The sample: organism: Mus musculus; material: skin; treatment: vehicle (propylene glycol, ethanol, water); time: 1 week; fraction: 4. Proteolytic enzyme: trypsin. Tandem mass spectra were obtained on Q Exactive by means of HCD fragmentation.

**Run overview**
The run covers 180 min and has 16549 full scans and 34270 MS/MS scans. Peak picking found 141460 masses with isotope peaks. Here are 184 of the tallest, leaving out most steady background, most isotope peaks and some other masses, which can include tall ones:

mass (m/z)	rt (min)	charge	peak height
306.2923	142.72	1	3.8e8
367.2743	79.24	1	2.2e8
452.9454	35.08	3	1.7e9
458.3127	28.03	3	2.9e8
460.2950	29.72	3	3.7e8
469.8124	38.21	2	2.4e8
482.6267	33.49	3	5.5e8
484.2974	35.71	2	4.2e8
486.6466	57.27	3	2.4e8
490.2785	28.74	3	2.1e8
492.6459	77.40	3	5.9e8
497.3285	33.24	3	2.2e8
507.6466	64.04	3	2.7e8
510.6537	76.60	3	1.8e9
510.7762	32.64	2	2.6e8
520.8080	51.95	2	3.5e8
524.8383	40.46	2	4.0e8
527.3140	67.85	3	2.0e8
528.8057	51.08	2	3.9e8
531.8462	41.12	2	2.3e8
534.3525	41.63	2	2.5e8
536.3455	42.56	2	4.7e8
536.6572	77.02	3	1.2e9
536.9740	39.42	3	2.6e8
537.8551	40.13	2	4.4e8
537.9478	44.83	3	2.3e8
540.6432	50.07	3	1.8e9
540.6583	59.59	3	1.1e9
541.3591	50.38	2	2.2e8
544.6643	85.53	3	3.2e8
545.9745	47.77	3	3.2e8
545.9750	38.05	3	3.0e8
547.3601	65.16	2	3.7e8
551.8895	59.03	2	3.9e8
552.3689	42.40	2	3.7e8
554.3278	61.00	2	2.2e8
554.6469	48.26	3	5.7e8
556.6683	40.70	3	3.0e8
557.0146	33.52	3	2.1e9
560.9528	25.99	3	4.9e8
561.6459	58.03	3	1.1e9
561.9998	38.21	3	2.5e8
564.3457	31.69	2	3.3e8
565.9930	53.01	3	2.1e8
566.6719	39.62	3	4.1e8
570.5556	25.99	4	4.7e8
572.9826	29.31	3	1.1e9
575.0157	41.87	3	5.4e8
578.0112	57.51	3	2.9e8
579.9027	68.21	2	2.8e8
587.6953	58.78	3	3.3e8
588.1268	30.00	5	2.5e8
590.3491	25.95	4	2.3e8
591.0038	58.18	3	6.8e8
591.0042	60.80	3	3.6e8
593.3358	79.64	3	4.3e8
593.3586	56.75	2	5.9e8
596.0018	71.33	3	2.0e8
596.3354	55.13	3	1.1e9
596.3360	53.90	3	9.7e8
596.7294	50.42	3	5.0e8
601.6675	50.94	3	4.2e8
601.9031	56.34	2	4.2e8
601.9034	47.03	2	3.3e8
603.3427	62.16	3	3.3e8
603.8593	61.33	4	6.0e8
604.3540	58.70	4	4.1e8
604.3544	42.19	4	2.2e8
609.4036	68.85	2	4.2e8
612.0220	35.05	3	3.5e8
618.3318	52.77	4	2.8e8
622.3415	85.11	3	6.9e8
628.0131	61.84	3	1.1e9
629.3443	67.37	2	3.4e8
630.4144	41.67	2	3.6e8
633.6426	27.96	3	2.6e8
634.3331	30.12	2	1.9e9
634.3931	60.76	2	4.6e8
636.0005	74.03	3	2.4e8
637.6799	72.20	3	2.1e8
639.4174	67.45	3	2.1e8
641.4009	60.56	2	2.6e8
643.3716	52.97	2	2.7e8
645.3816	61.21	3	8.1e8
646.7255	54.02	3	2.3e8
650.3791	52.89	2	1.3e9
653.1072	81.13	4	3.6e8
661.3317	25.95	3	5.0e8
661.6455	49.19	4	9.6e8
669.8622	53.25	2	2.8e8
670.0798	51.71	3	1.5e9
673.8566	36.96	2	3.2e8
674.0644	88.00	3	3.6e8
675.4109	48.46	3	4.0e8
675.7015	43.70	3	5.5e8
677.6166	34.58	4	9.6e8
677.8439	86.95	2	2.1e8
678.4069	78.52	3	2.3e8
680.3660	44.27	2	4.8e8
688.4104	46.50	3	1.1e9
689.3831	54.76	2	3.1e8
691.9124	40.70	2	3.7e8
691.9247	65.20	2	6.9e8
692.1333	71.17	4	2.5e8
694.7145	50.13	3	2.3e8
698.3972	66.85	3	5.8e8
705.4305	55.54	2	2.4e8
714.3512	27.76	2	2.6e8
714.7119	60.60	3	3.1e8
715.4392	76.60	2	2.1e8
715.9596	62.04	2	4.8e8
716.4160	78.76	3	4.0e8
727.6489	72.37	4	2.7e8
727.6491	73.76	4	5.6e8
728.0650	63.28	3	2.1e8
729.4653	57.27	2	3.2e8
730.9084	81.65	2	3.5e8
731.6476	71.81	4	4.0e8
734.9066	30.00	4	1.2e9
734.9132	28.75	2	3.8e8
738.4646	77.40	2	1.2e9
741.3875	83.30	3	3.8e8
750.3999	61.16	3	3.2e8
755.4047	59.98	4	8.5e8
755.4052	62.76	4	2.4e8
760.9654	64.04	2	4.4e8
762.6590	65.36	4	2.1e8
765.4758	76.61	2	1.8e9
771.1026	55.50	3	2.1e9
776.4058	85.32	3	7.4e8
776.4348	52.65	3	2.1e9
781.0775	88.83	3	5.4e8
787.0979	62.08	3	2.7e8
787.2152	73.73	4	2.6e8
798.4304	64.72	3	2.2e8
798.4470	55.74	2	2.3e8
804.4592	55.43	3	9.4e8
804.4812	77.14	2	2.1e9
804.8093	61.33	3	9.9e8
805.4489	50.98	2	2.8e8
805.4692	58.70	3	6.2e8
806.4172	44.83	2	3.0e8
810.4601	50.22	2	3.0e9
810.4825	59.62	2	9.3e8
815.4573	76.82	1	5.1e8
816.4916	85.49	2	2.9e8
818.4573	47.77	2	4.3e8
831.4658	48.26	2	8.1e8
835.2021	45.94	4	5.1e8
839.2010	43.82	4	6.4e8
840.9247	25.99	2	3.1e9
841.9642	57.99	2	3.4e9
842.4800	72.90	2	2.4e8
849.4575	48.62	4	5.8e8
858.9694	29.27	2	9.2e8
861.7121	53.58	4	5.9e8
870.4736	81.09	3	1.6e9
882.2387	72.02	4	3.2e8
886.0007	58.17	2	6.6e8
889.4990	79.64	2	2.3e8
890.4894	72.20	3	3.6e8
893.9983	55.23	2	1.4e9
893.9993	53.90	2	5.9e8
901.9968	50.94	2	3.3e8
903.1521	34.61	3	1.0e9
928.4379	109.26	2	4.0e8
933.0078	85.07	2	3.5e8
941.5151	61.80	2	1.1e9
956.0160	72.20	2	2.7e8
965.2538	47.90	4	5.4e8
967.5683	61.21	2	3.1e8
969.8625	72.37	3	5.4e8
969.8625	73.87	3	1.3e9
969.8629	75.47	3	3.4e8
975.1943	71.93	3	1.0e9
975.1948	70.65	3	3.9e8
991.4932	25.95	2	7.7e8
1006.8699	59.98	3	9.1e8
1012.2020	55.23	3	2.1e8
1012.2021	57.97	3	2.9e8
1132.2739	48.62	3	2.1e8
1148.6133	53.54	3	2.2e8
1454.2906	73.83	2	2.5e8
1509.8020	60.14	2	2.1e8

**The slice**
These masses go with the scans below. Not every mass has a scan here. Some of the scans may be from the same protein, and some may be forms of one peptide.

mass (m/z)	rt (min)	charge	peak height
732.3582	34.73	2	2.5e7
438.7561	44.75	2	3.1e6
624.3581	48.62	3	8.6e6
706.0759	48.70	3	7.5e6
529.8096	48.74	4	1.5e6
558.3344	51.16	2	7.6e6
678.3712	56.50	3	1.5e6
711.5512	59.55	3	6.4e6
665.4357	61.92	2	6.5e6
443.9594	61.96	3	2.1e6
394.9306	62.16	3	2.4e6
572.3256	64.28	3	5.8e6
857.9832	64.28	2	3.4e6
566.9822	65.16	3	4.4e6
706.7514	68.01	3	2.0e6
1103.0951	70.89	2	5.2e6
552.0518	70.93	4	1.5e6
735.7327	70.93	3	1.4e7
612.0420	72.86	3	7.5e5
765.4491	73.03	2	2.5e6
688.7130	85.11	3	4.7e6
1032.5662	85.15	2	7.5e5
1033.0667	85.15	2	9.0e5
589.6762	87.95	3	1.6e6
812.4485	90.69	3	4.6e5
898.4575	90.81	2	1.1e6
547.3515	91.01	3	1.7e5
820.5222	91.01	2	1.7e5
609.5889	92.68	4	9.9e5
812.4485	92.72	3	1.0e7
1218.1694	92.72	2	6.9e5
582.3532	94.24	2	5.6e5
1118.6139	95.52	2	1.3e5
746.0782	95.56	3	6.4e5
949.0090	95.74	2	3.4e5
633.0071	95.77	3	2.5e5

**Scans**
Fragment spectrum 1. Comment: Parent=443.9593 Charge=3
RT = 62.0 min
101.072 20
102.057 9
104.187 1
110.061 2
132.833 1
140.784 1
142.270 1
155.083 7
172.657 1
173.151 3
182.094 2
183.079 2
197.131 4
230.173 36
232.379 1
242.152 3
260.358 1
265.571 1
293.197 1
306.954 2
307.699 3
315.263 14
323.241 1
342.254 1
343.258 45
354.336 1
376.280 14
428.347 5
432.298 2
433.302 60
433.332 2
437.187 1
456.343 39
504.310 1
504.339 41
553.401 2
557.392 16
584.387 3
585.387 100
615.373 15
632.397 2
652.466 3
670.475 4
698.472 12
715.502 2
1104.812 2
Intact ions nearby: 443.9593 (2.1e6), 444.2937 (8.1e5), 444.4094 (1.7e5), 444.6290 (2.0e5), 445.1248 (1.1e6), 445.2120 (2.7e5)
Fragment assignments:
y1 +K[+229.1629]	376.280
y2 +G	433.302
y3 +A	504.339
y4 +Q	632.397
b1 +[+229.1629]-L	343.258
b2 +L	456.343
b3 +E	585.387
b4 +L	698.472
y4-NH3	615.373
a1	315.263
a2	428.347
a3	557.392
a4	670.475
internal-LQ	242.152
imm Q	101.072
imm E	102.057
tag ion	230.173
Best match: [+229.1629]-LLELQAGK[+229.1629]
Est. probability: 0.99

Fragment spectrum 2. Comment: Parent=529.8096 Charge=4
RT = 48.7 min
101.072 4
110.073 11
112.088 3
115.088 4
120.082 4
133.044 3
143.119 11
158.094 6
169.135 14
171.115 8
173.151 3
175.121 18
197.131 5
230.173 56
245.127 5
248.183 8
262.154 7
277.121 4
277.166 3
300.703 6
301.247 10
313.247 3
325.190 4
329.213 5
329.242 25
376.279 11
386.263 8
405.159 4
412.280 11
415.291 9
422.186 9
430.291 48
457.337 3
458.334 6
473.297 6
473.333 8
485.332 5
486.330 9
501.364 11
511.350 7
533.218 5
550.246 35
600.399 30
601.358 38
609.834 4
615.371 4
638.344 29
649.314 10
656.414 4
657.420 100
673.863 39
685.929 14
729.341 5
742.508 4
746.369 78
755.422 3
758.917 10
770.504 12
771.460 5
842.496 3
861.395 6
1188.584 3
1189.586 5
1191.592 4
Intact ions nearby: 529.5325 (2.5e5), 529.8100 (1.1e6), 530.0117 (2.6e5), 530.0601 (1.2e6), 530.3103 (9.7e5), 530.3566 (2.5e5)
Fragment assignments:
y1 +R	175.121
y2 +S	262.154
y3 +C[+57.0215]	422.186
y4 +Q	550.246
y5 +V	649.314
y6 +P	746.369
y7 +D	861.395
y8 2+ +K[+229.1629]	609.834
y9 2+ +G	638.344
y10 2+ +A	673.863
y12 2+ +GL	758.917
b1 +[+229.1629]-V	329.242
b2 +T	430.291
b4 +VA	600.399
b5 +G	657.420
b6 +L	770.504
b10 2+	685.929
y1-NH3	158.094
y2-NH3	245.127
y3-NH3	405.159
y4-NH3	533.218
y6-NH3	729.341
b2-H2O	412.280
b3-H2O	511.350
a1	301.247
a3	501.364
a6	742.508
internal-VA-CO	143.119
internal-PV-CO	169.135
internal-VA	171.115
internal-PV	197.131
internal-PVQ	325.190
internal-GK[+229.1629]	415.291
internal-K[+229.1629]D	473.297
internal-AGK[+229.1629]	486.330
internal-AGK[+229.1629]D	601.358
imm Q	101.072
imm R-NH3	112.088
imm C(cam)	133.044
tag ion	230.173
Best match: [+229.1629]-VTVAGLAGK[+229.1629]DPVQC[+57.0215]SR
Est. probability: 0.99

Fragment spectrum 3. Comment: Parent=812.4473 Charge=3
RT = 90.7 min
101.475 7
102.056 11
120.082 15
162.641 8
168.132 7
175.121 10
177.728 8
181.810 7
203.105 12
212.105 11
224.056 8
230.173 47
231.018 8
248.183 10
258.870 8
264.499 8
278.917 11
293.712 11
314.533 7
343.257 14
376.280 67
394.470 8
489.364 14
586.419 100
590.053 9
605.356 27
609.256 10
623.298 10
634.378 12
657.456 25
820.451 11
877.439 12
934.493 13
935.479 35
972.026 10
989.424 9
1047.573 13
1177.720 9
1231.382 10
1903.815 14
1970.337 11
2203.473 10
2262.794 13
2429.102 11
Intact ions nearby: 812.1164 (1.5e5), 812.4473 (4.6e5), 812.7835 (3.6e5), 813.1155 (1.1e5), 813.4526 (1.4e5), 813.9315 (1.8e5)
Fragment assignments:
y1 +K[+229.1629]	376.280
y2 +L	489.364
y3 +P	586.419
y3 2+	293.712
y4 +A	657.456
b1 +[+229.1629]-I	343.257
b3 +FN[+0.9840]	605.356
b6 +SGA	820.451
b7 +D	935.479
imm E	102.056
imm F	120.082
tag ion	230.173
Best match: [+229.1629]-IFN[+0.9840]SGADLSGITEENAPLK[+229.1629]
Est. probability: 0.85

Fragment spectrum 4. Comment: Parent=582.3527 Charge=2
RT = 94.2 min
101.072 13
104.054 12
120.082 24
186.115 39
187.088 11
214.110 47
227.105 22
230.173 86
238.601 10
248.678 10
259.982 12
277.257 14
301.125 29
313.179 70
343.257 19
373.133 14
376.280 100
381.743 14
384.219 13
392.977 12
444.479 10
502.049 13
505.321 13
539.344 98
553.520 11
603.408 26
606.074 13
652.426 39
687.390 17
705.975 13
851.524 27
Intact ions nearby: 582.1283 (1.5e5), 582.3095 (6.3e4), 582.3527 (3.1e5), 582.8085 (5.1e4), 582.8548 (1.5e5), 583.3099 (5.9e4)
Fragment assignments: none
Best match: no peptide assigned

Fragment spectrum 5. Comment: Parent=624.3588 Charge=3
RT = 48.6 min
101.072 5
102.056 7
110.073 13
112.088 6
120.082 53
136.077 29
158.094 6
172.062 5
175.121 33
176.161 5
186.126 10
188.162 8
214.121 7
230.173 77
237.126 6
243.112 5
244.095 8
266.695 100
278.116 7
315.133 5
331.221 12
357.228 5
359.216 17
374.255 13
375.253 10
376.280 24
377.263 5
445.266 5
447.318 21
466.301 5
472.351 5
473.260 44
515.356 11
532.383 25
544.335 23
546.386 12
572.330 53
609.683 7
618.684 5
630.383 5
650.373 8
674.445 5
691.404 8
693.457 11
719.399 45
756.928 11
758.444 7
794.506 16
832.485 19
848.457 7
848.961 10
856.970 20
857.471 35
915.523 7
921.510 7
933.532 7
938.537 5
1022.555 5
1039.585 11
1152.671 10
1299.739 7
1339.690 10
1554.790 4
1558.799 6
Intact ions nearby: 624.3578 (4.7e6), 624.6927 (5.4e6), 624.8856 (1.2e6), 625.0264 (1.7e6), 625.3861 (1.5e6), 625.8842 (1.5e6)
Fragment assignments:
y1 +R	175.121
y2 +K[+229.1629]	532.383
y2 2+	266.695
y5 +YQD	938.537
y6 +T	1039.585
y7 +L	1152.671
y8 +F	1299.739
y8 2+	650.373
y10 2+ +NV	756.928
b1 +[+229.1629]-E	359.216
b2 +N	473.260
b3 +V	572.330
b4 +F	719.399
b5 +L	832.485
b6 +T	933.532
b9 +YQD	1339.690
y1-NH3	158.094
y2-NH3	515.356
y3-NH3	630.383
y4-NH3	758.444
y5-NH3	921.510
y6-NH3	1022.555
b6-H2O	915.523
a1	331.221
a2	445.266
a3	544.335
a4	691.404
precursor-NH3 3+	618.684
internal-NV-CO	186.126
internal-NV	214.121
internal-QD	244.095
imm Q	101.072
imm E	102.056
imm R-NH3	112.088
imm F	120.082
imm Y	136.077
tag ion	230.173
Best match: [+229.1629]-ENVFLTYQDK[+229.1629]R
Est. probability: 0.99

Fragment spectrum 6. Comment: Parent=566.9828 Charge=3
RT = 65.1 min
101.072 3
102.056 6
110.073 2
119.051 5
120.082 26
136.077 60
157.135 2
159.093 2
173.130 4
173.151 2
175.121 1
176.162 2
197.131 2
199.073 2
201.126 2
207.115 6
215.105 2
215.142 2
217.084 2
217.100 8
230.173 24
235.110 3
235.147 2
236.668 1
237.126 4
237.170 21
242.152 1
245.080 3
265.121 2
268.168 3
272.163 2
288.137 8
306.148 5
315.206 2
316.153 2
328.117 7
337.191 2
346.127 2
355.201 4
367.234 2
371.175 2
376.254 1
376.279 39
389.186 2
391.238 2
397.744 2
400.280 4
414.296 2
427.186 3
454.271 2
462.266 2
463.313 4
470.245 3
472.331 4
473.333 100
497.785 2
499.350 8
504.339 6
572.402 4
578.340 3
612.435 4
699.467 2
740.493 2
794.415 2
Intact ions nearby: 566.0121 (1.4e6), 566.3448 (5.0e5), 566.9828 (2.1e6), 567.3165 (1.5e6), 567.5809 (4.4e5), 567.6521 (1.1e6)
Fragment assignments: none
Best match: not identified

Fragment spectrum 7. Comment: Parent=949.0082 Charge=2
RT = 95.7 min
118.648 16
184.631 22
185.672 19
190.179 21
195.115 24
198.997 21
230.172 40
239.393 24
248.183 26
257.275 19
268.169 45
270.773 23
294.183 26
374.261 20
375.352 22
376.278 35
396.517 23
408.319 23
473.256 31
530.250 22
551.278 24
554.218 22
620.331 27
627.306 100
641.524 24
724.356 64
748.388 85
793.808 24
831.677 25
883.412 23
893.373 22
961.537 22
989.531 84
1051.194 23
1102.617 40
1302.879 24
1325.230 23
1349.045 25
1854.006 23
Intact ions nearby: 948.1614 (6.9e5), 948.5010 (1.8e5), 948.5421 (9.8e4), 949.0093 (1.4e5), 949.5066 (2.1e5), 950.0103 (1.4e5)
Fragment assignments:
y5	530.250
y6 +P	627.306
y7 +P	724.356
b2 +[+229.1629]-EN	473.256
b3 +F	620.331
b4 +Q	748.388
b6 +LQ	989.531
b7 +L	1102.617
a6	961.537
internal-PVA	268.169
internal-PPV	294.183
tag ion	230.172
Best match: [+229.1629]-ENFQLQLAPPPVAED
Est. probability: 0.99

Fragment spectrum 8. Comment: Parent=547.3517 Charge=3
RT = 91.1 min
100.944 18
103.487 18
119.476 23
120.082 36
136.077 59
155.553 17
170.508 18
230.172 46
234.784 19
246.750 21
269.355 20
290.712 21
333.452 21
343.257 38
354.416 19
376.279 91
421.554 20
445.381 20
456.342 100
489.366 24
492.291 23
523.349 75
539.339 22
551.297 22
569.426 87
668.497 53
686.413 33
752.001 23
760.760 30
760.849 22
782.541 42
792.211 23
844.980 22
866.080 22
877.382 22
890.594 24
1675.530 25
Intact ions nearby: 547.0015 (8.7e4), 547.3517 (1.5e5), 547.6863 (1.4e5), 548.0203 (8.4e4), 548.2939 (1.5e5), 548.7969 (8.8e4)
Fragment assignments:
y1 +K[+229.1629]	376.279
y2 +F	523.349
y3 +Y	686.413
b1 +[+229.1629]-L	343.257
b2 +I	456.342
b3 +L	569.426
b4 +V	668.497
b5 +N	782.541
imm F	120.082
imm Y	136.077
tag ion	230.172
Best match: [+229.1629]-LILVNATYFK[+229.1629]
Est. probability: 0.99

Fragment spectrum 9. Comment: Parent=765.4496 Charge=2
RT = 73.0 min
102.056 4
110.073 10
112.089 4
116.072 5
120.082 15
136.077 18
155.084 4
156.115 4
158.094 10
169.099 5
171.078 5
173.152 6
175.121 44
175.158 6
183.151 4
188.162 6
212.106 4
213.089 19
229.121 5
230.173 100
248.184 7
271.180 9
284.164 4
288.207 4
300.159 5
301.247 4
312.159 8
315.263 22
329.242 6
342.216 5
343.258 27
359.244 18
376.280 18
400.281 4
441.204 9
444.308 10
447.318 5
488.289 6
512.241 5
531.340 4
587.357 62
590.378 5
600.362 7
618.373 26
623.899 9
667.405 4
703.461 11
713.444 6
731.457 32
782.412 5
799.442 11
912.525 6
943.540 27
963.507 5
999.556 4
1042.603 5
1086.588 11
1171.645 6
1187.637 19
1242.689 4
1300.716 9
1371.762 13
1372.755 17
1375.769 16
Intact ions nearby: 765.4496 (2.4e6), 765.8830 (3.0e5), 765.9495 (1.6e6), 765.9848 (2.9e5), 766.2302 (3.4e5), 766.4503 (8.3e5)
Fragment assignments:
y1 +R	175.121
y2 +L	288.207
y3 +A	359.244
y4 +E	488.289
y5 +V	587.357
y7 +PD	799.442
y8 +L	912.525
y9 +S	999.556
y10 +S	1086.588
y11 +T	1187.637
b1 +[+229.1629]-L	343.258
b2 +T	444.308
b3 +S	531.340
b4 +S	618.373
b5 +L	731.457
b7 +PD	943.540
b8 +V	1042.603
b9 +E	1171.645
b10 +A	1242.689
y1-NH3	158.094
y2-NH3	271.180
y3-NH3	342.216
y7-NH3	782.412
b4-H2O	600.362
b5-H2O	713.444
a1	315.263
a4	590.378
a5	703.461
internal-PD	213.089
internal-VE	229.121
internal-VEA	300.159
internal-PDV	312.159
internal-PDVE	441.204
internal-PDVEA	512.241
imm E	102.056
imm R-NH3	112.089
tag ion	230.173
Best match: [+229.1629]-LTSSLPDVEALR
Est. probability: 0.99

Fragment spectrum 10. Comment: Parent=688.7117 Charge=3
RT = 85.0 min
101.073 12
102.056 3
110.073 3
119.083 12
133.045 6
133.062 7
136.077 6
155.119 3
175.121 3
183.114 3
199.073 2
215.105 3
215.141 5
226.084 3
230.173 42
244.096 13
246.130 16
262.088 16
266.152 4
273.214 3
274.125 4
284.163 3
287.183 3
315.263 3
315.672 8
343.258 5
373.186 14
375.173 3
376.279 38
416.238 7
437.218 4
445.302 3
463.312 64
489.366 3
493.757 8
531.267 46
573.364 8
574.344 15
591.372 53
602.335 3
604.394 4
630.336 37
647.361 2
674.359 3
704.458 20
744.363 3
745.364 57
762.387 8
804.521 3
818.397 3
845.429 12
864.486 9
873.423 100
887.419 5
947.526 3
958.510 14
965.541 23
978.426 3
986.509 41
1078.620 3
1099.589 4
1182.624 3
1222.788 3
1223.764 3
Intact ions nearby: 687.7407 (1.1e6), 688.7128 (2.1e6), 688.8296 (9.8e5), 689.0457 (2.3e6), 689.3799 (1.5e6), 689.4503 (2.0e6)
Fragment assignments:
y1 +K[+229.1629]	376.279
y2 +S	463.312
y3 +Q	591.372
y4 +I	704.458
y5 +C[+57.0215]	864.486
y6 +T	965.541
y7 +I	1078.620
b2 +[+229.1629]-GE	416.238
b3 +D	531.267
b4 +V	630.336
b5 +D	745.364
b6 +Q	873.423
b7 +L	986.509
b8 +I	1099.589
y2-H2O	445.302
y3-H2O	573.364
y3-NH3	574.344
y3-H2O 2+	287.183
y6-H2O	947.526
b9-H2O	1182.624
a6	845.429
a7	958.510
internal-DV	215.105
internal-IT	215.141
internal-DQ	244.096
internal-C[+57.0215]I-CO	246.130
internal-TC[+57.0215]	262.088
internal-C[+57.0215]I	274.125
internal-ITC[+57.0215]	375.173
imm Q	101.073
imm E	102.056
imm C(cam)	133.045
tag ion	230.173
Best match: [+229.1629]-GEDVDQLITC[+57.0215]IQSK[+229.1629]
Est. probability: 0.99

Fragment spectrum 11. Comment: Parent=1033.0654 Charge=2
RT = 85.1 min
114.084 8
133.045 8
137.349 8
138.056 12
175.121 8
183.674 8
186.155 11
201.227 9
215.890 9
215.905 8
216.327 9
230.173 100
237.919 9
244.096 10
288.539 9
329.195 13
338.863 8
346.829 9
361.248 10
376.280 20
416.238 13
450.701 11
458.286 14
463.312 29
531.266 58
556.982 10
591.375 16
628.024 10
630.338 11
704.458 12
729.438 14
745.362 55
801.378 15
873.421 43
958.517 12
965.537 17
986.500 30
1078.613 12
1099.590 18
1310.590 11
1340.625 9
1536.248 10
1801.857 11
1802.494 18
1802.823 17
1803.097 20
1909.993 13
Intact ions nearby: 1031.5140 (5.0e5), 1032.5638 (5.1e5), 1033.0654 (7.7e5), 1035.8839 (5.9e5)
Fragment assignments:
y1 +K[+229.1629]	376.280
y2 +S	463.312
y3 +Q	591.375
y4 +I	704.458
y6 +TC[+57.0215]	965.537
y7 +I	1078.613
b2 +[+229.1629]-GE	416.238
b3 +D	531.266
b4 +V	630.338
b5 +D	745.362
b6 +Q	873.421
b7 +L	986.500
b8 +I	1099.590
a7	958.517
internal-DQ	244.096
imm C(cam)	133.045
tag ion	230.173
Best match: [+229.1629]-GEDVDQLITC[+57.0215]IQSK[+229.1629] via the M+1 peak
Est. probability: 0.99

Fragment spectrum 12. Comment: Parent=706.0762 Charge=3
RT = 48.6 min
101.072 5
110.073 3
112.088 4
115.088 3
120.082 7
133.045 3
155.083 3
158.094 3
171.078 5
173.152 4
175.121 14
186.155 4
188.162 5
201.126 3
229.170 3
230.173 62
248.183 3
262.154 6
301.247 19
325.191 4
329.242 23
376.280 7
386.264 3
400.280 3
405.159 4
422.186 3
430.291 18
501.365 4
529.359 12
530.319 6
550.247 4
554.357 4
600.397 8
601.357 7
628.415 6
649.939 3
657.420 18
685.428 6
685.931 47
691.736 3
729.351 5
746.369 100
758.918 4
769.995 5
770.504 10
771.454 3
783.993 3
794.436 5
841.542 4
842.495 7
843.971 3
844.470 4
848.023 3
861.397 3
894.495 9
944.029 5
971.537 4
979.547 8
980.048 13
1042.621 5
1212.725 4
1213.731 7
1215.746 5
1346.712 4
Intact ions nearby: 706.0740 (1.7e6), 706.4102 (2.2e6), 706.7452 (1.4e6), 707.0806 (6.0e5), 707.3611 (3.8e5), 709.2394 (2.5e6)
Same neutral mass as scan 2, at another charge and at about the same time. Shared peaks include that scan's b10 2+, y1, y2, y3, y4, y6, y7 and y12 2+.
Fragment assignments:
y1 +R	175.121
y2 +S	262.154
y3 +C[+57.0215]	422.186
y4 +Q	550.247
y6 +PV	746.369
y7 +D	861.397
y10 +AGK[+229.1629]	1346.712
y12 2+ +GL	758.918
y13 2+ +A	794.436
y14 2+ +V	843.971
y15 2+ +T	894.495
b1 +[+229.1629]-V	329.242
b2 +T	430.291
b3 +V	529.359
b4 +A	600.397
b5 +G	657.420
b6 +L	770.504
b7 +A	841.542
b9 2+ +GK[+229.1629]	628.415
b10 2+ +D	685.931
b12 2+ +PV	783.993
b13 2+ +Q	848.023
y1-NH3	158.094
y3-NH3	405.159
a1	301.247
a3	501.365
internal-TV	201.126
internal-PVQ	325.191
internal-GK[+229.1629]D	530.319
internal-AGK[+229.1629]D	601.357
imm Q	101.072
imm R-NH3	112.088
imm C(cam)	133.045
tag ion	230.173
y14 2+ iso1	844.470
Best match: [+229.1629]-VTVAGLAGK[+229.1629]DPVQC[+57.0215]SR
Est. probability: 0.99

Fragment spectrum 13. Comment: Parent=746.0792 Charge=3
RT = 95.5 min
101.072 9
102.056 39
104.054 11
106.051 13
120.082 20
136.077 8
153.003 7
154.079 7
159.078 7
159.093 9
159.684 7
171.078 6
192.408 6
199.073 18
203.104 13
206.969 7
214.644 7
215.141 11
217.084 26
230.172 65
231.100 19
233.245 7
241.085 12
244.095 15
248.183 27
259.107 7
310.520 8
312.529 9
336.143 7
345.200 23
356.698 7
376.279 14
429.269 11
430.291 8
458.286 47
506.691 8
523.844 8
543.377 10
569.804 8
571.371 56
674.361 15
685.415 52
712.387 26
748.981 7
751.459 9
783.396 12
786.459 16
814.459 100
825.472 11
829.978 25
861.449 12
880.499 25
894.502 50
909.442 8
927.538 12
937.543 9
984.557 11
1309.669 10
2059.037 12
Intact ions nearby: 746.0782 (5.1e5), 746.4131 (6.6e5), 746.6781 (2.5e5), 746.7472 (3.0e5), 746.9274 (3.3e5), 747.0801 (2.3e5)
Fragment assignments:
y1 +S	106.051
y3 +TE	336.143
y10	1309.669
b1 +[+229.1629]-D	345.200
b2 +L	458.286
b3 +L	571.371
b4 +N	685.415
b5 +E	814.459
b6 +L	927.538
b7 +G	984.557
b11 2+	829.978
b12 2+ +E	894.502
y2-H2O	217.084
a2	430.291
a3	543.377
a5	786.459
internal-TE-CO	203.104
internal-LT	215.141
internal-TE	231.100
internal-NE	244.095
imm E	102.056
tag ion	230.172
Best match: [+229.1629]-DLLNELGSTK[+229.1629]EELTES
Est. probability: 0.99

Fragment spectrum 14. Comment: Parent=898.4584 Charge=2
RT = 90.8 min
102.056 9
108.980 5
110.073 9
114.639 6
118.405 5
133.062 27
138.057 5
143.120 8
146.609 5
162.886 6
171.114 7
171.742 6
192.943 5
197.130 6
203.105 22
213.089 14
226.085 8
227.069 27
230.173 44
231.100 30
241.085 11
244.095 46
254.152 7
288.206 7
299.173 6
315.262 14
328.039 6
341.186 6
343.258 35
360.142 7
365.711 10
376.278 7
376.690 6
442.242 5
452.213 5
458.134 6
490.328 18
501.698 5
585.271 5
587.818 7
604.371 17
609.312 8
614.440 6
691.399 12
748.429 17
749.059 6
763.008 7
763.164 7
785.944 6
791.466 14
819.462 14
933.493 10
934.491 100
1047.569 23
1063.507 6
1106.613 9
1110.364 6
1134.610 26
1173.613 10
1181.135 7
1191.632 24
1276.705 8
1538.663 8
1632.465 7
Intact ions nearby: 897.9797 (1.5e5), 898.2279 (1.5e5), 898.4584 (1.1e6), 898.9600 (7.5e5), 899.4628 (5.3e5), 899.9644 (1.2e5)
Fragment assignments:
y1 +N	133.062
b1 +[+229.1629]-I	343.258
b2 +F	490.328
b3 +N	604.371
b4 +S	691.399
b5 +G	748.429
b6 +A	819.462
b7 +D	934.491
b8 +L	1047.569
b9 +S	1134.610
b10 +G	1191.632
y2-H2O	244.095
b10-H2O	1173.613
a1	315.262
a6	791.466
a9	1106.613
internal-GI-CO	143.120
internal-GI	171.114
internal-TE-CO	203.105
internal-TE-H2O	213.089
internal-TE	231.100
internal-TEE	360.142
imm E	102.056
tag ion	230.173
Best match: [+229.1629]-IFNSGADLSGITEEN
Est. probability: 0.99

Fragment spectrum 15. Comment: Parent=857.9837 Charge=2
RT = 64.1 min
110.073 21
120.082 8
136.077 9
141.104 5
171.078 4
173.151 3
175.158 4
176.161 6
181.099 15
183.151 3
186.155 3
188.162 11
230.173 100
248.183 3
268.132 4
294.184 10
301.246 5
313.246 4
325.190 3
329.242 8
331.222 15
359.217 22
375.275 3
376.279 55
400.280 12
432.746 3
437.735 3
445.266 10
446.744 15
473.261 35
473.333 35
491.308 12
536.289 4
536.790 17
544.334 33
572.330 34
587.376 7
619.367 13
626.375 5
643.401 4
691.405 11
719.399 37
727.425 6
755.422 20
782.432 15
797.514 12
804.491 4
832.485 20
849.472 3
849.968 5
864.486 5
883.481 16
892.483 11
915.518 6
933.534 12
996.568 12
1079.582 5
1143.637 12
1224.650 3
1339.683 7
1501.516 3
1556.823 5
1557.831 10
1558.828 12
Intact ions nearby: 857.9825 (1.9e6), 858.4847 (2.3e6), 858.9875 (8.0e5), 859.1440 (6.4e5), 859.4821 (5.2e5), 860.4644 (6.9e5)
Relative to scan 5, this peptide measures about 156.10 Da lighter. Shared peaks include that scan's b1, b2, b3, b4, b5, b6 and b9. Moved by the same mass: that scan's y2 to 376.279 (y1 here), y5 to 782.432 (y4 here), y6 to 883.481 (y5 here), y7 to 996.568 (y6 here), y8 to 1143.637 (y7 here).
Fragment assignments:
y1 +K[+229.1629]	376.279
y2 +D	491.308
y3 +Q	619.367
y4 +Y	782.432
y5 +T	883.481
y6 +L	996.568
y7 +F	1143.637
b1 +[+229.1629]-E	359.217
b2 +N	473.261
b3 +V	572.330
b4 +F	719.399
b5 +L	832.485
b6 +T	933.534
b8 +YQ	1224.650
b9 +D	1339.683
b6-H2O	915.518
b7-NH3	1079.582
a1	331.222
a2	445.266
a3	544.334
a4	691.405
a5	804.491
precursor-NH3 2+	849.472
imm F	120.082
imm Y	136.077
tag ion	230.173
precursor-NH3 2+ iso1	849.968
Best match: [+229.1629]-ENVFLTYQDK[+229.1629]
Est. probability: 0.99

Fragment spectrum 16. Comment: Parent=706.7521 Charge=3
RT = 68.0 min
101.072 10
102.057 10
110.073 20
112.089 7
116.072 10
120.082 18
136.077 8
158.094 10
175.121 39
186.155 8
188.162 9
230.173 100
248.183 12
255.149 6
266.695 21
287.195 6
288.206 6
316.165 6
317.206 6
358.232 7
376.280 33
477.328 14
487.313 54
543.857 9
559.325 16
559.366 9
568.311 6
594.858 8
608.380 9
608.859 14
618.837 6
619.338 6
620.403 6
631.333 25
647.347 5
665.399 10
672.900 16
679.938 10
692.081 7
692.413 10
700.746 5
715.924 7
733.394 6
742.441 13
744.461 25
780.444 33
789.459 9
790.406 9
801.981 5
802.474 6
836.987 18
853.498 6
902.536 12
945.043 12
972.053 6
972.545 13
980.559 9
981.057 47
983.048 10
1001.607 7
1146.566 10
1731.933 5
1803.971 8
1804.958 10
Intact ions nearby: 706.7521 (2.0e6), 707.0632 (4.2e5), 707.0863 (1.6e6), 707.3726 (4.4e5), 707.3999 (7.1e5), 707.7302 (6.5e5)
Fragment assignments:
y1 +R	175.121
y5	559.366
y7 +TE	789.459
y8 +L	902.536
y9 +V	1001.607
y10 2+ +K[+229.1629]	679.938
y11 2+ +E	744.461
y12 2+ +D	801.981
b1 +[+229.1629]-G	287.195
b2 +A	358.232
b5 +GTD	631.333
b7 2+ +EK[+229.1629]	559.325
b8 2+ +V	608.859
b9 2+ +L	665.399
b10 2+ +T	715.924
b11 2+ +E	780.444
b12 2+ +I	836.987
y1-NH3	158.094
y3-NH3	316.165
precursor-H2O 3+	700.746
imm E	102.057
imm R-NH3	112.089
tag ion	230.173
Best match: [+229.1629]-GAGTDEK[+229.1629]VLTEIIASR
Est. probability: 0.99

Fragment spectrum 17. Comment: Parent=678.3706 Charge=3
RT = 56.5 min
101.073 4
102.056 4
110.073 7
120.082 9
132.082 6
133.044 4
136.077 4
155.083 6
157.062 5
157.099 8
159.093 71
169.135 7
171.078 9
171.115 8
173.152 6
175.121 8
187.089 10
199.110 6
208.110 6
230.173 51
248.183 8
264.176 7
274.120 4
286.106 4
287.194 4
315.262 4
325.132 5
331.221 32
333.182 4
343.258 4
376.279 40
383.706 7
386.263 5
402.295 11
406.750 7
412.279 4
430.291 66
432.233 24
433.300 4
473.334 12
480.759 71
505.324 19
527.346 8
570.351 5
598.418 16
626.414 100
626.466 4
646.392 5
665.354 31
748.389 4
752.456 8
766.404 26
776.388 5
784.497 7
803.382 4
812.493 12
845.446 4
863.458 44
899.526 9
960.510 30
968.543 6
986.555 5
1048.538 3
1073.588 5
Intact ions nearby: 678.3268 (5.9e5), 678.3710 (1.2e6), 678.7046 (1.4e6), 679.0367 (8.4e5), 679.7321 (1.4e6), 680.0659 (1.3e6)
Fragment assignments:
y1 +K[+229.1629]	376.279
y2 +E	505.324
y3 +C[+57.0215]	665.354
y3 2+	333.182
y4 +T	766.404
y4 2+	383.706
y5 +P	863.458
y5 2+	432.233
y6 +P	960.510
y6 2+	480.759
b1 +[+229.1629]-T	331.221
b2 +V	430.291
b3 +P	527.346
b4 +V	626.414
b5 +W	812.493
b6 +S	899.526
b7 +S	986.555
b8 +S	1073.588
y4-H2O	748.389
y5-H2O	845.446
b2-H2O	412.279
b7-H2O	968.543
a2	402.295
a4	598.418
a5	784.497
internal-PT-CO	171.115
internal-PT	199.110
internal-WS	274.120
imm E	102.056
imm C(cam)	133.044
imm W	159.093
tag ion	230.173
Best match: [+229.1629]-TVPVWSSSPPTC[+57.0215]EK[+229.1629]
Est. probability: 0.99

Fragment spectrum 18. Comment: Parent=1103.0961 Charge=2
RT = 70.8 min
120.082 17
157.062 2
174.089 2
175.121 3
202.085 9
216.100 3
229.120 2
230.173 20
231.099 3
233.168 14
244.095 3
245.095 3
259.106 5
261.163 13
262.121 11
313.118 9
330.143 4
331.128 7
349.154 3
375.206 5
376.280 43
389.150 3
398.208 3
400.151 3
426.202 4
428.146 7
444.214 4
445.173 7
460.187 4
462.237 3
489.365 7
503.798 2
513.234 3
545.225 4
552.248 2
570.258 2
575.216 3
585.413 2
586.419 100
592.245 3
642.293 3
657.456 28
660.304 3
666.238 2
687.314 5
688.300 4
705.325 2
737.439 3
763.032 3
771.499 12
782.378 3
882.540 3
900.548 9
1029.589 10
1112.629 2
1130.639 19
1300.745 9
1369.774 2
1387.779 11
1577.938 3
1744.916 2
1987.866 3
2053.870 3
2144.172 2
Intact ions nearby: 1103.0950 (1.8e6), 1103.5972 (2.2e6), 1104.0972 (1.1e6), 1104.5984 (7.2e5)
Against scan 3, the neutral mass is about 230.14 Da lighter. Recurring here: scan 3's y1, y2, y3 and y4. Shifted by that mass: scan 3's b3 to 375.206, b7 to 705.325.
Fragment assignments:
y1 +K[+229.1629]	376.280
y2 +L	489.365
y3 +P	586.419
y4 +A	657.456
y5 +N	771.499
y6 +E	900.548
y7 +E	1029.589
y8 +T	1130.639
y10 +GI	1300.745
y11 +S	1387.779
b2 +IF	261.163
b3 +N	375.206
b4 +S	462.237
b7 +GAD	705.325
y6-H2O	882.540
y8-H2O	1112.629
y11-H2O	1369.774
b7-H2O	687.314
b7-NH3	688.300
a2	233.168
internal-NS-CO	174.089
internal-NS	202.085
internal-SGA	216.100
internal-DL	229.120
internal-TE	231.099
internal-EN	244.095
internal-NSG	259.106
internal-FN	262.121
internal-NSGA	330.143
internal-SGAD	331.128
internal-FNS	349.154
imm F	120.082
tag ion	230.173
Best match: IFNSGADLSGITEENAPLK[+229.1629]
Est. probability: 0.99

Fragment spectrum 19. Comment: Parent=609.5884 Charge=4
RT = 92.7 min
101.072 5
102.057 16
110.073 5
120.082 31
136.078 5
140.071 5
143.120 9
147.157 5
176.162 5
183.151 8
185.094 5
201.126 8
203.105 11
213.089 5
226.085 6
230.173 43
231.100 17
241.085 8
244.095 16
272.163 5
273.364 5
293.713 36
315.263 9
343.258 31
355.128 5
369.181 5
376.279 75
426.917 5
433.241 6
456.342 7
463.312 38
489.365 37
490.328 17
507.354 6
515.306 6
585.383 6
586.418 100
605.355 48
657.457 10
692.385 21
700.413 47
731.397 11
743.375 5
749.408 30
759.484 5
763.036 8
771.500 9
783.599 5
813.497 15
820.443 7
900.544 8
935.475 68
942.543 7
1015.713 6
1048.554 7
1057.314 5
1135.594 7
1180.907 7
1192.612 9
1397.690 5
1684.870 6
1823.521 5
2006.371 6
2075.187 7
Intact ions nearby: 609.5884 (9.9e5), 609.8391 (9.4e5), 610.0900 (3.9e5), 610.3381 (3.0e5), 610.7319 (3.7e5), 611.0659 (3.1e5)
Same neutral mass as scan 3, at another charge, but 2 min later. Recurring here: that scan's b3, b6, b7, y1, y2, y3, y3 2+ and y4.
Fragment assignments:
y1 +K[+229.1629]	376.279
y2 +L	489.365
y3 +P	586.418
y3 2+	293.713
y4 +A	657.457
y5 +N	771.500
y6 +E	900.544
b1 +[+229.1629]-I	343.258
b2 +F	490.328
b3 +N[+0.9840]	605.355
b4 +S	692.385
b5 +G	749.408
b6 +A	820.443
b7 +D	935.475
b8 +L	1048.554
b9 +S	1135.594
b10 +G	1192.612
b5-H2O	731.397
a1	315.263
internal-LS	201.126
internal-TE-CO	203.105
internal-TE-H2O	213.089
internal-EN-H2O	226.085
internal-TE	231.100
internal-EN	244.095
internal-GIT	272.163
imm E	102.057
imm F	120.082
tag ion	230.173
Best match: [+229.1629]-IFN[+0.9840]SGADLSGITEENAPLK[+229.1629]
Est. probability: 0.99

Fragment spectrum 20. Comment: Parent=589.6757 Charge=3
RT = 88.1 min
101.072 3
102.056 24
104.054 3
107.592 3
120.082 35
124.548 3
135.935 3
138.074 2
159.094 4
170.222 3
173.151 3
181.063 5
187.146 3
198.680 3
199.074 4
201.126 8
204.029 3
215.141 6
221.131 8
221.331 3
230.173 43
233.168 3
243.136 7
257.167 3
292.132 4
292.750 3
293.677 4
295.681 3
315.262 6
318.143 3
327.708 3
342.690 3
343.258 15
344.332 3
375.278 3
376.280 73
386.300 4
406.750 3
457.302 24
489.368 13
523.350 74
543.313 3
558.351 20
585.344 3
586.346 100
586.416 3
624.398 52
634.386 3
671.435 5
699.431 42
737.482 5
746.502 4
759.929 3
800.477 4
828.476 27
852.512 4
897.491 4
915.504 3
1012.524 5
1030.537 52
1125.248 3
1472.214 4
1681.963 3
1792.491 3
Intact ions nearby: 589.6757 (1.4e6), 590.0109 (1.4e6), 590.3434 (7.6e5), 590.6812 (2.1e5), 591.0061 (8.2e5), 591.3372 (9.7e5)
Fragment assignments:
y1 +K[+229.1629]	376.280
y2 +F	523.350
y3 +T	624.398
y4 +L	737.482
y5 +D	852.512
b1 +[+229.1629]-L	343.258
b2 +N	457.302
b3 +E	586.346
b4 +L	699.431
b5 +E	828.476
b6 +S	915.504
b7 +D	1030.537
b6-H2O	897.491
b7-H2O	1012.524
a1	315.262
a3	558.351
a4	671.435
a5	800.477
internal-LT-CO	187.146
internal-LT	215.141
internal-EL	243.136
imm E	102.056
imm F	120.082
tag ion	230.173
Best match: [+229.1629]-LNELESDLTFK[+229.1629]
Est. probability: 0.99

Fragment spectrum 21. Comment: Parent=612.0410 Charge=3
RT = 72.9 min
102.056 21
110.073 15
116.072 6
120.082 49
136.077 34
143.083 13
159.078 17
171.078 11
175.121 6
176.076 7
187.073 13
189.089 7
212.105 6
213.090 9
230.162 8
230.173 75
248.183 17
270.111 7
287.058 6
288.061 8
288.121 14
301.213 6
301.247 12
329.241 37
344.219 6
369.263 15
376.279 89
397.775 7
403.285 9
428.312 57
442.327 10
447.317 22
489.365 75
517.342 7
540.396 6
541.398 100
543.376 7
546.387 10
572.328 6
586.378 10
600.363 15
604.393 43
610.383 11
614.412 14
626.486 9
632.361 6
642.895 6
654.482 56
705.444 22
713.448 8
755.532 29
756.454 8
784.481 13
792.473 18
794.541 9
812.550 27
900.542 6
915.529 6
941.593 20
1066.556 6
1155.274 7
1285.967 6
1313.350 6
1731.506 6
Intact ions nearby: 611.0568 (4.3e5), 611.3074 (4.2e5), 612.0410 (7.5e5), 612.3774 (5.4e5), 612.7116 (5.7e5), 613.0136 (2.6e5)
Fragment assignments:
y1 +K[+229.1629]	376.279
y2 +L	489.365
y3 +D	604.393
y4 +T	705.444
y5 +S	792.473
b1 +[+229.1629]-V	329.241
b2 +V	428.312
b3 +L	541.398
b4 +L	654.482
b5 +T	755.532
b6 +G	812.550
b7 +E	941.593
y3-H2O	586.378
y4-H2O 2+	344.219
b6-H2O	794.541
a1	301.247
a4	626.486
internal-TG	159.078
internal-TS-H2O	171.078
internal-GE	187.073
internal-TS	189.089
internal-TGE-H2O	270.111
internal-TGE	288.121
imm E	102.056
tag ion	230.173
Best match: [+229.1629]-VVLLTGETSTDLK[+229.1629]
Est. probability: 0.99

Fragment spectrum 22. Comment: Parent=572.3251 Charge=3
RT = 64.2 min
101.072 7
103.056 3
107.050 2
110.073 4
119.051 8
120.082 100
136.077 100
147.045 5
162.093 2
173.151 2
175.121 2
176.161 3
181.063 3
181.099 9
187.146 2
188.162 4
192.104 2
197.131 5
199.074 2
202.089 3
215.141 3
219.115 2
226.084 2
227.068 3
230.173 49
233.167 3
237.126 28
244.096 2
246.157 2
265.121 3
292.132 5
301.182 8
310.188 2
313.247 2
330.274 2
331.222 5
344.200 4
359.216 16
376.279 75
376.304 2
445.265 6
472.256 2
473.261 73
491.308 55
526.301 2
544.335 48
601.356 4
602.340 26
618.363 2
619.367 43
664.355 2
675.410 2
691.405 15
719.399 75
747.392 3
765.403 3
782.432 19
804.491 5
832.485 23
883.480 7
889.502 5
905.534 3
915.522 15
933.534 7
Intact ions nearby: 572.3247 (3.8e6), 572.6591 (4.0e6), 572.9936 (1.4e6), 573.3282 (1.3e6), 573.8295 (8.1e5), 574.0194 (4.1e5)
Same neutral mass as scan 15, at another charge and at about the same time. Recurring here: that scan's b4, b5, b6, y1, y2, y3, y4 and y5.
Fragment assignments:
y1 +K[+229.1629]	376.279
y2 +D	491.308
y2 2+	246.157
y3 +Q	619.367
y3 2+	310.188
y4 +Y	782.432
y5 +T	883.480
b1 +[+229.1629]-E	359.216
b2 +N	473.261
b4 +VF	719.399
b5 +L	832.485
b6 +T	933.534
y3-H2O	601.356
y3-NH3	602.340
y3-H2O 2+	301.182
y4-NH3	765.403
b6-H2O	915.522
a1	331.222
a2	445.265
a3	544.335
a4	691.405
a5	804.491
a6	905.534
internal-LT-CO	187.146
internal-LT-H2O	197.131
internal-LT	215.141
internal-TY-CO	237.126
internal-QD	244.096
internal-TY	265.121
internal-YQ	292.132
imm Q	101.072
imm F	120.082
imm Y	136.077
tag ion	230.173
Best match: [+229.1629]-ENVFLTYQDK[+229.1629]
Est. probability: 0.99

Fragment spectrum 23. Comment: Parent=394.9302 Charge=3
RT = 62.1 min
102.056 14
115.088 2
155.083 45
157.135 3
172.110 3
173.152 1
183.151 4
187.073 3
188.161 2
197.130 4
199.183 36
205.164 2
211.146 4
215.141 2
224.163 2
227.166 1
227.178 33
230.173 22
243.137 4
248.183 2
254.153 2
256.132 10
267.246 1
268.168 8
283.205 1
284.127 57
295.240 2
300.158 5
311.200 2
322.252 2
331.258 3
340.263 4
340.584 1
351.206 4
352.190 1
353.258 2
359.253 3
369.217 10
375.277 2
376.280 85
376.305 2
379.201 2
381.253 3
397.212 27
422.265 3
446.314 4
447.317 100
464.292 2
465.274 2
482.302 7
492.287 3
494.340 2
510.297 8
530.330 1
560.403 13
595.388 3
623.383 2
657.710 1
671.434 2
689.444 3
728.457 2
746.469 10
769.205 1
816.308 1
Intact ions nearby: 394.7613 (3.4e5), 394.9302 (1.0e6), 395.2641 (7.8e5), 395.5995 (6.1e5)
Fragment assignments:
y1 +K[+229.1629]	376.280
y2 +A	447.317
y2 2+	224.163
y3 +L	560.403
b4	623.383
y1-NH3	359.253
tag ion	230.173
Best match: [+229.1629]-PPQALAK[+229.1629]
Est. probability: 0.30
Next best: [+229.1629]-QPPAIAK[+229.1629] - 0.25
More than one peptide fits the precursor and some of the fragments.

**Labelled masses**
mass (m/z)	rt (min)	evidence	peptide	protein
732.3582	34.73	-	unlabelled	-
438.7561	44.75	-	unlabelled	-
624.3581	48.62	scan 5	[+229.1629]-ENVFLTYQDK[+229.1629]R	Vsig8
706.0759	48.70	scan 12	[+229.1629]-VTVAGLAGK[+229.1629]DPVQC[+57.0215]SR	Park7
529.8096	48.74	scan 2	[+229.1629]-VTVAGLAGK[+229.1629]DPVQC[+57.0215]SR	Park7
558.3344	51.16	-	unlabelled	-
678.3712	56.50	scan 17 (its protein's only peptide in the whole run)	[+229.1629]-TVPVWSSSPPTC[+57.0215]EK[+229.1629]	C4bpa (rests on one peptide)
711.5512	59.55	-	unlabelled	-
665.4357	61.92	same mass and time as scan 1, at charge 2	[+229.1629]-LLELQAGK[+229.1629]	Prkcsh
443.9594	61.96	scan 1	[+229.1629]-LLELQAGK[+229.1629]	Prkcsh
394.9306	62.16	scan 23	[+229.1629]-PPQALAK[+229.1629] (only a guess)	-
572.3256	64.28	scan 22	[+229.1629]-ENVFLTYQDK[+229.1629]	Vsig8
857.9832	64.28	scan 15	[+229.1629]-ENVFLTYQDK[+229.1629]	Vsig8
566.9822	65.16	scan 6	unlabelled	-
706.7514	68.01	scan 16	[+229.1629]-GAGTDEK[+229.1629]VLTEIIASR	Anxa5
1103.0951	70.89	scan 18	IFNSGADLSGITEENAPLK[+229.1629]	Serpina1e
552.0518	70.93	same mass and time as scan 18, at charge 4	IFNSGADLSGITEENAPLK[+229.1629]	Serpina1e
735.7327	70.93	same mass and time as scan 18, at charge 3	IFNSGADLSGITEENAPLK[+229.1629]	Serpina1e
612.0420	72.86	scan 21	[+229.1629]-VVLLTGETSTDLK[+229.1629]	Snrnp200
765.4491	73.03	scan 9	[+229.1629]-LTSSLPDVEALR	Herc4
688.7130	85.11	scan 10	[+229.1629]-GEDVDQLITC[+57.0215]IQSK[+229.1629]	Pdxdc1
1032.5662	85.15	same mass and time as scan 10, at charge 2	[+229.1629]-GEDVDQLITC[+57.0215]IQSK[+229.1629]	Pdxdc1
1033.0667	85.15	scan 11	[+229.1629]-GEDVDQLITC[+57.0215]IQSK[+229.1629] via the M+1 peak	Pdxdc1
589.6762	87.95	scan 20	[+229.1629]-LNELESDLTFK[+229.1629]	Pdxdc1
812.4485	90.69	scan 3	[+229.1629]-IFN[+0.9840]SGADLSGITEENAPLK[+229.1629]	Serpina1e
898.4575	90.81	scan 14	[+229.1629]-IFNSGADLSGITEEN	Serpina1e
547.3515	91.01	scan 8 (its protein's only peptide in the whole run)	[+229.1629]-LILVNATYFK[+229.1629]	Serpinb6e (rests on one peptide)
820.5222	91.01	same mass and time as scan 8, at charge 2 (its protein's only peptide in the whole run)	[+229.1629]-LILVNATYFK[+229.1629]	Serpinb6e (rests on one peptide)
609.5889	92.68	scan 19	[+229.1629]-IFN[+0.9840]SGADLSGITEENAPLK[+229.1629]	Serpina1e
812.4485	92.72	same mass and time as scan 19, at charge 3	[+229.1629]-IFN[+0.9840]SGADLSGITEENAPLK[+229.1629]	Serpina1e
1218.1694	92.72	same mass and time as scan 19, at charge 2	[+229.1629]-IFN[+0.9840]SGADLSGITEENAPLK[+229.1629]	Serpina1e
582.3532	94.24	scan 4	unlabelled	-
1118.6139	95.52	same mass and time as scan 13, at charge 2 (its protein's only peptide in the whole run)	[+229.1629]-DLLNELGSTK[+229.1629]EELTES	Wdr11 (rests on one peptide)
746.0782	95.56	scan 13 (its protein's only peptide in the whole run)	[+229.1629]-DLLNELGSTK[+229.1629]EELTES	Wdr11 (rests on one peptide)
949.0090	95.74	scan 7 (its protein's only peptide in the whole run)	[+229.1629]-ENFQLQLAPPPVAED	Vps8 (rests on one peptide)
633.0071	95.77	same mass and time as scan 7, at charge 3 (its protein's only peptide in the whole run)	[+229.1629]-ENFQLQLAPPPVAED	Vps8 (rests on one peptide)

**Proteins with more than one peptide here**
- Scans 3, 14, 18 and 19: 2 peptides of Alpha-1-antitrypsin 1-5 (Serpina1e, Q00898, Mus musculus). These scans cover residues 329-347 of its 413 residues.
- Scans 5, 15 and 22: 2 peptides of V-set and immunoglobulin domain-containing protein 8 (Vsig8, Q6P3A4, Mus musculus). These scans cover residues 73-83 of its 417 residues.
- Scans 10, 11 and 20: 2 peptides of Pyridoxal-dependent decarboxylase domain-containing protein 1 (Pdxdc1, Q99K01, Mus musculus). These scans cover residues 472-485 and 552-562 of its 787 residues.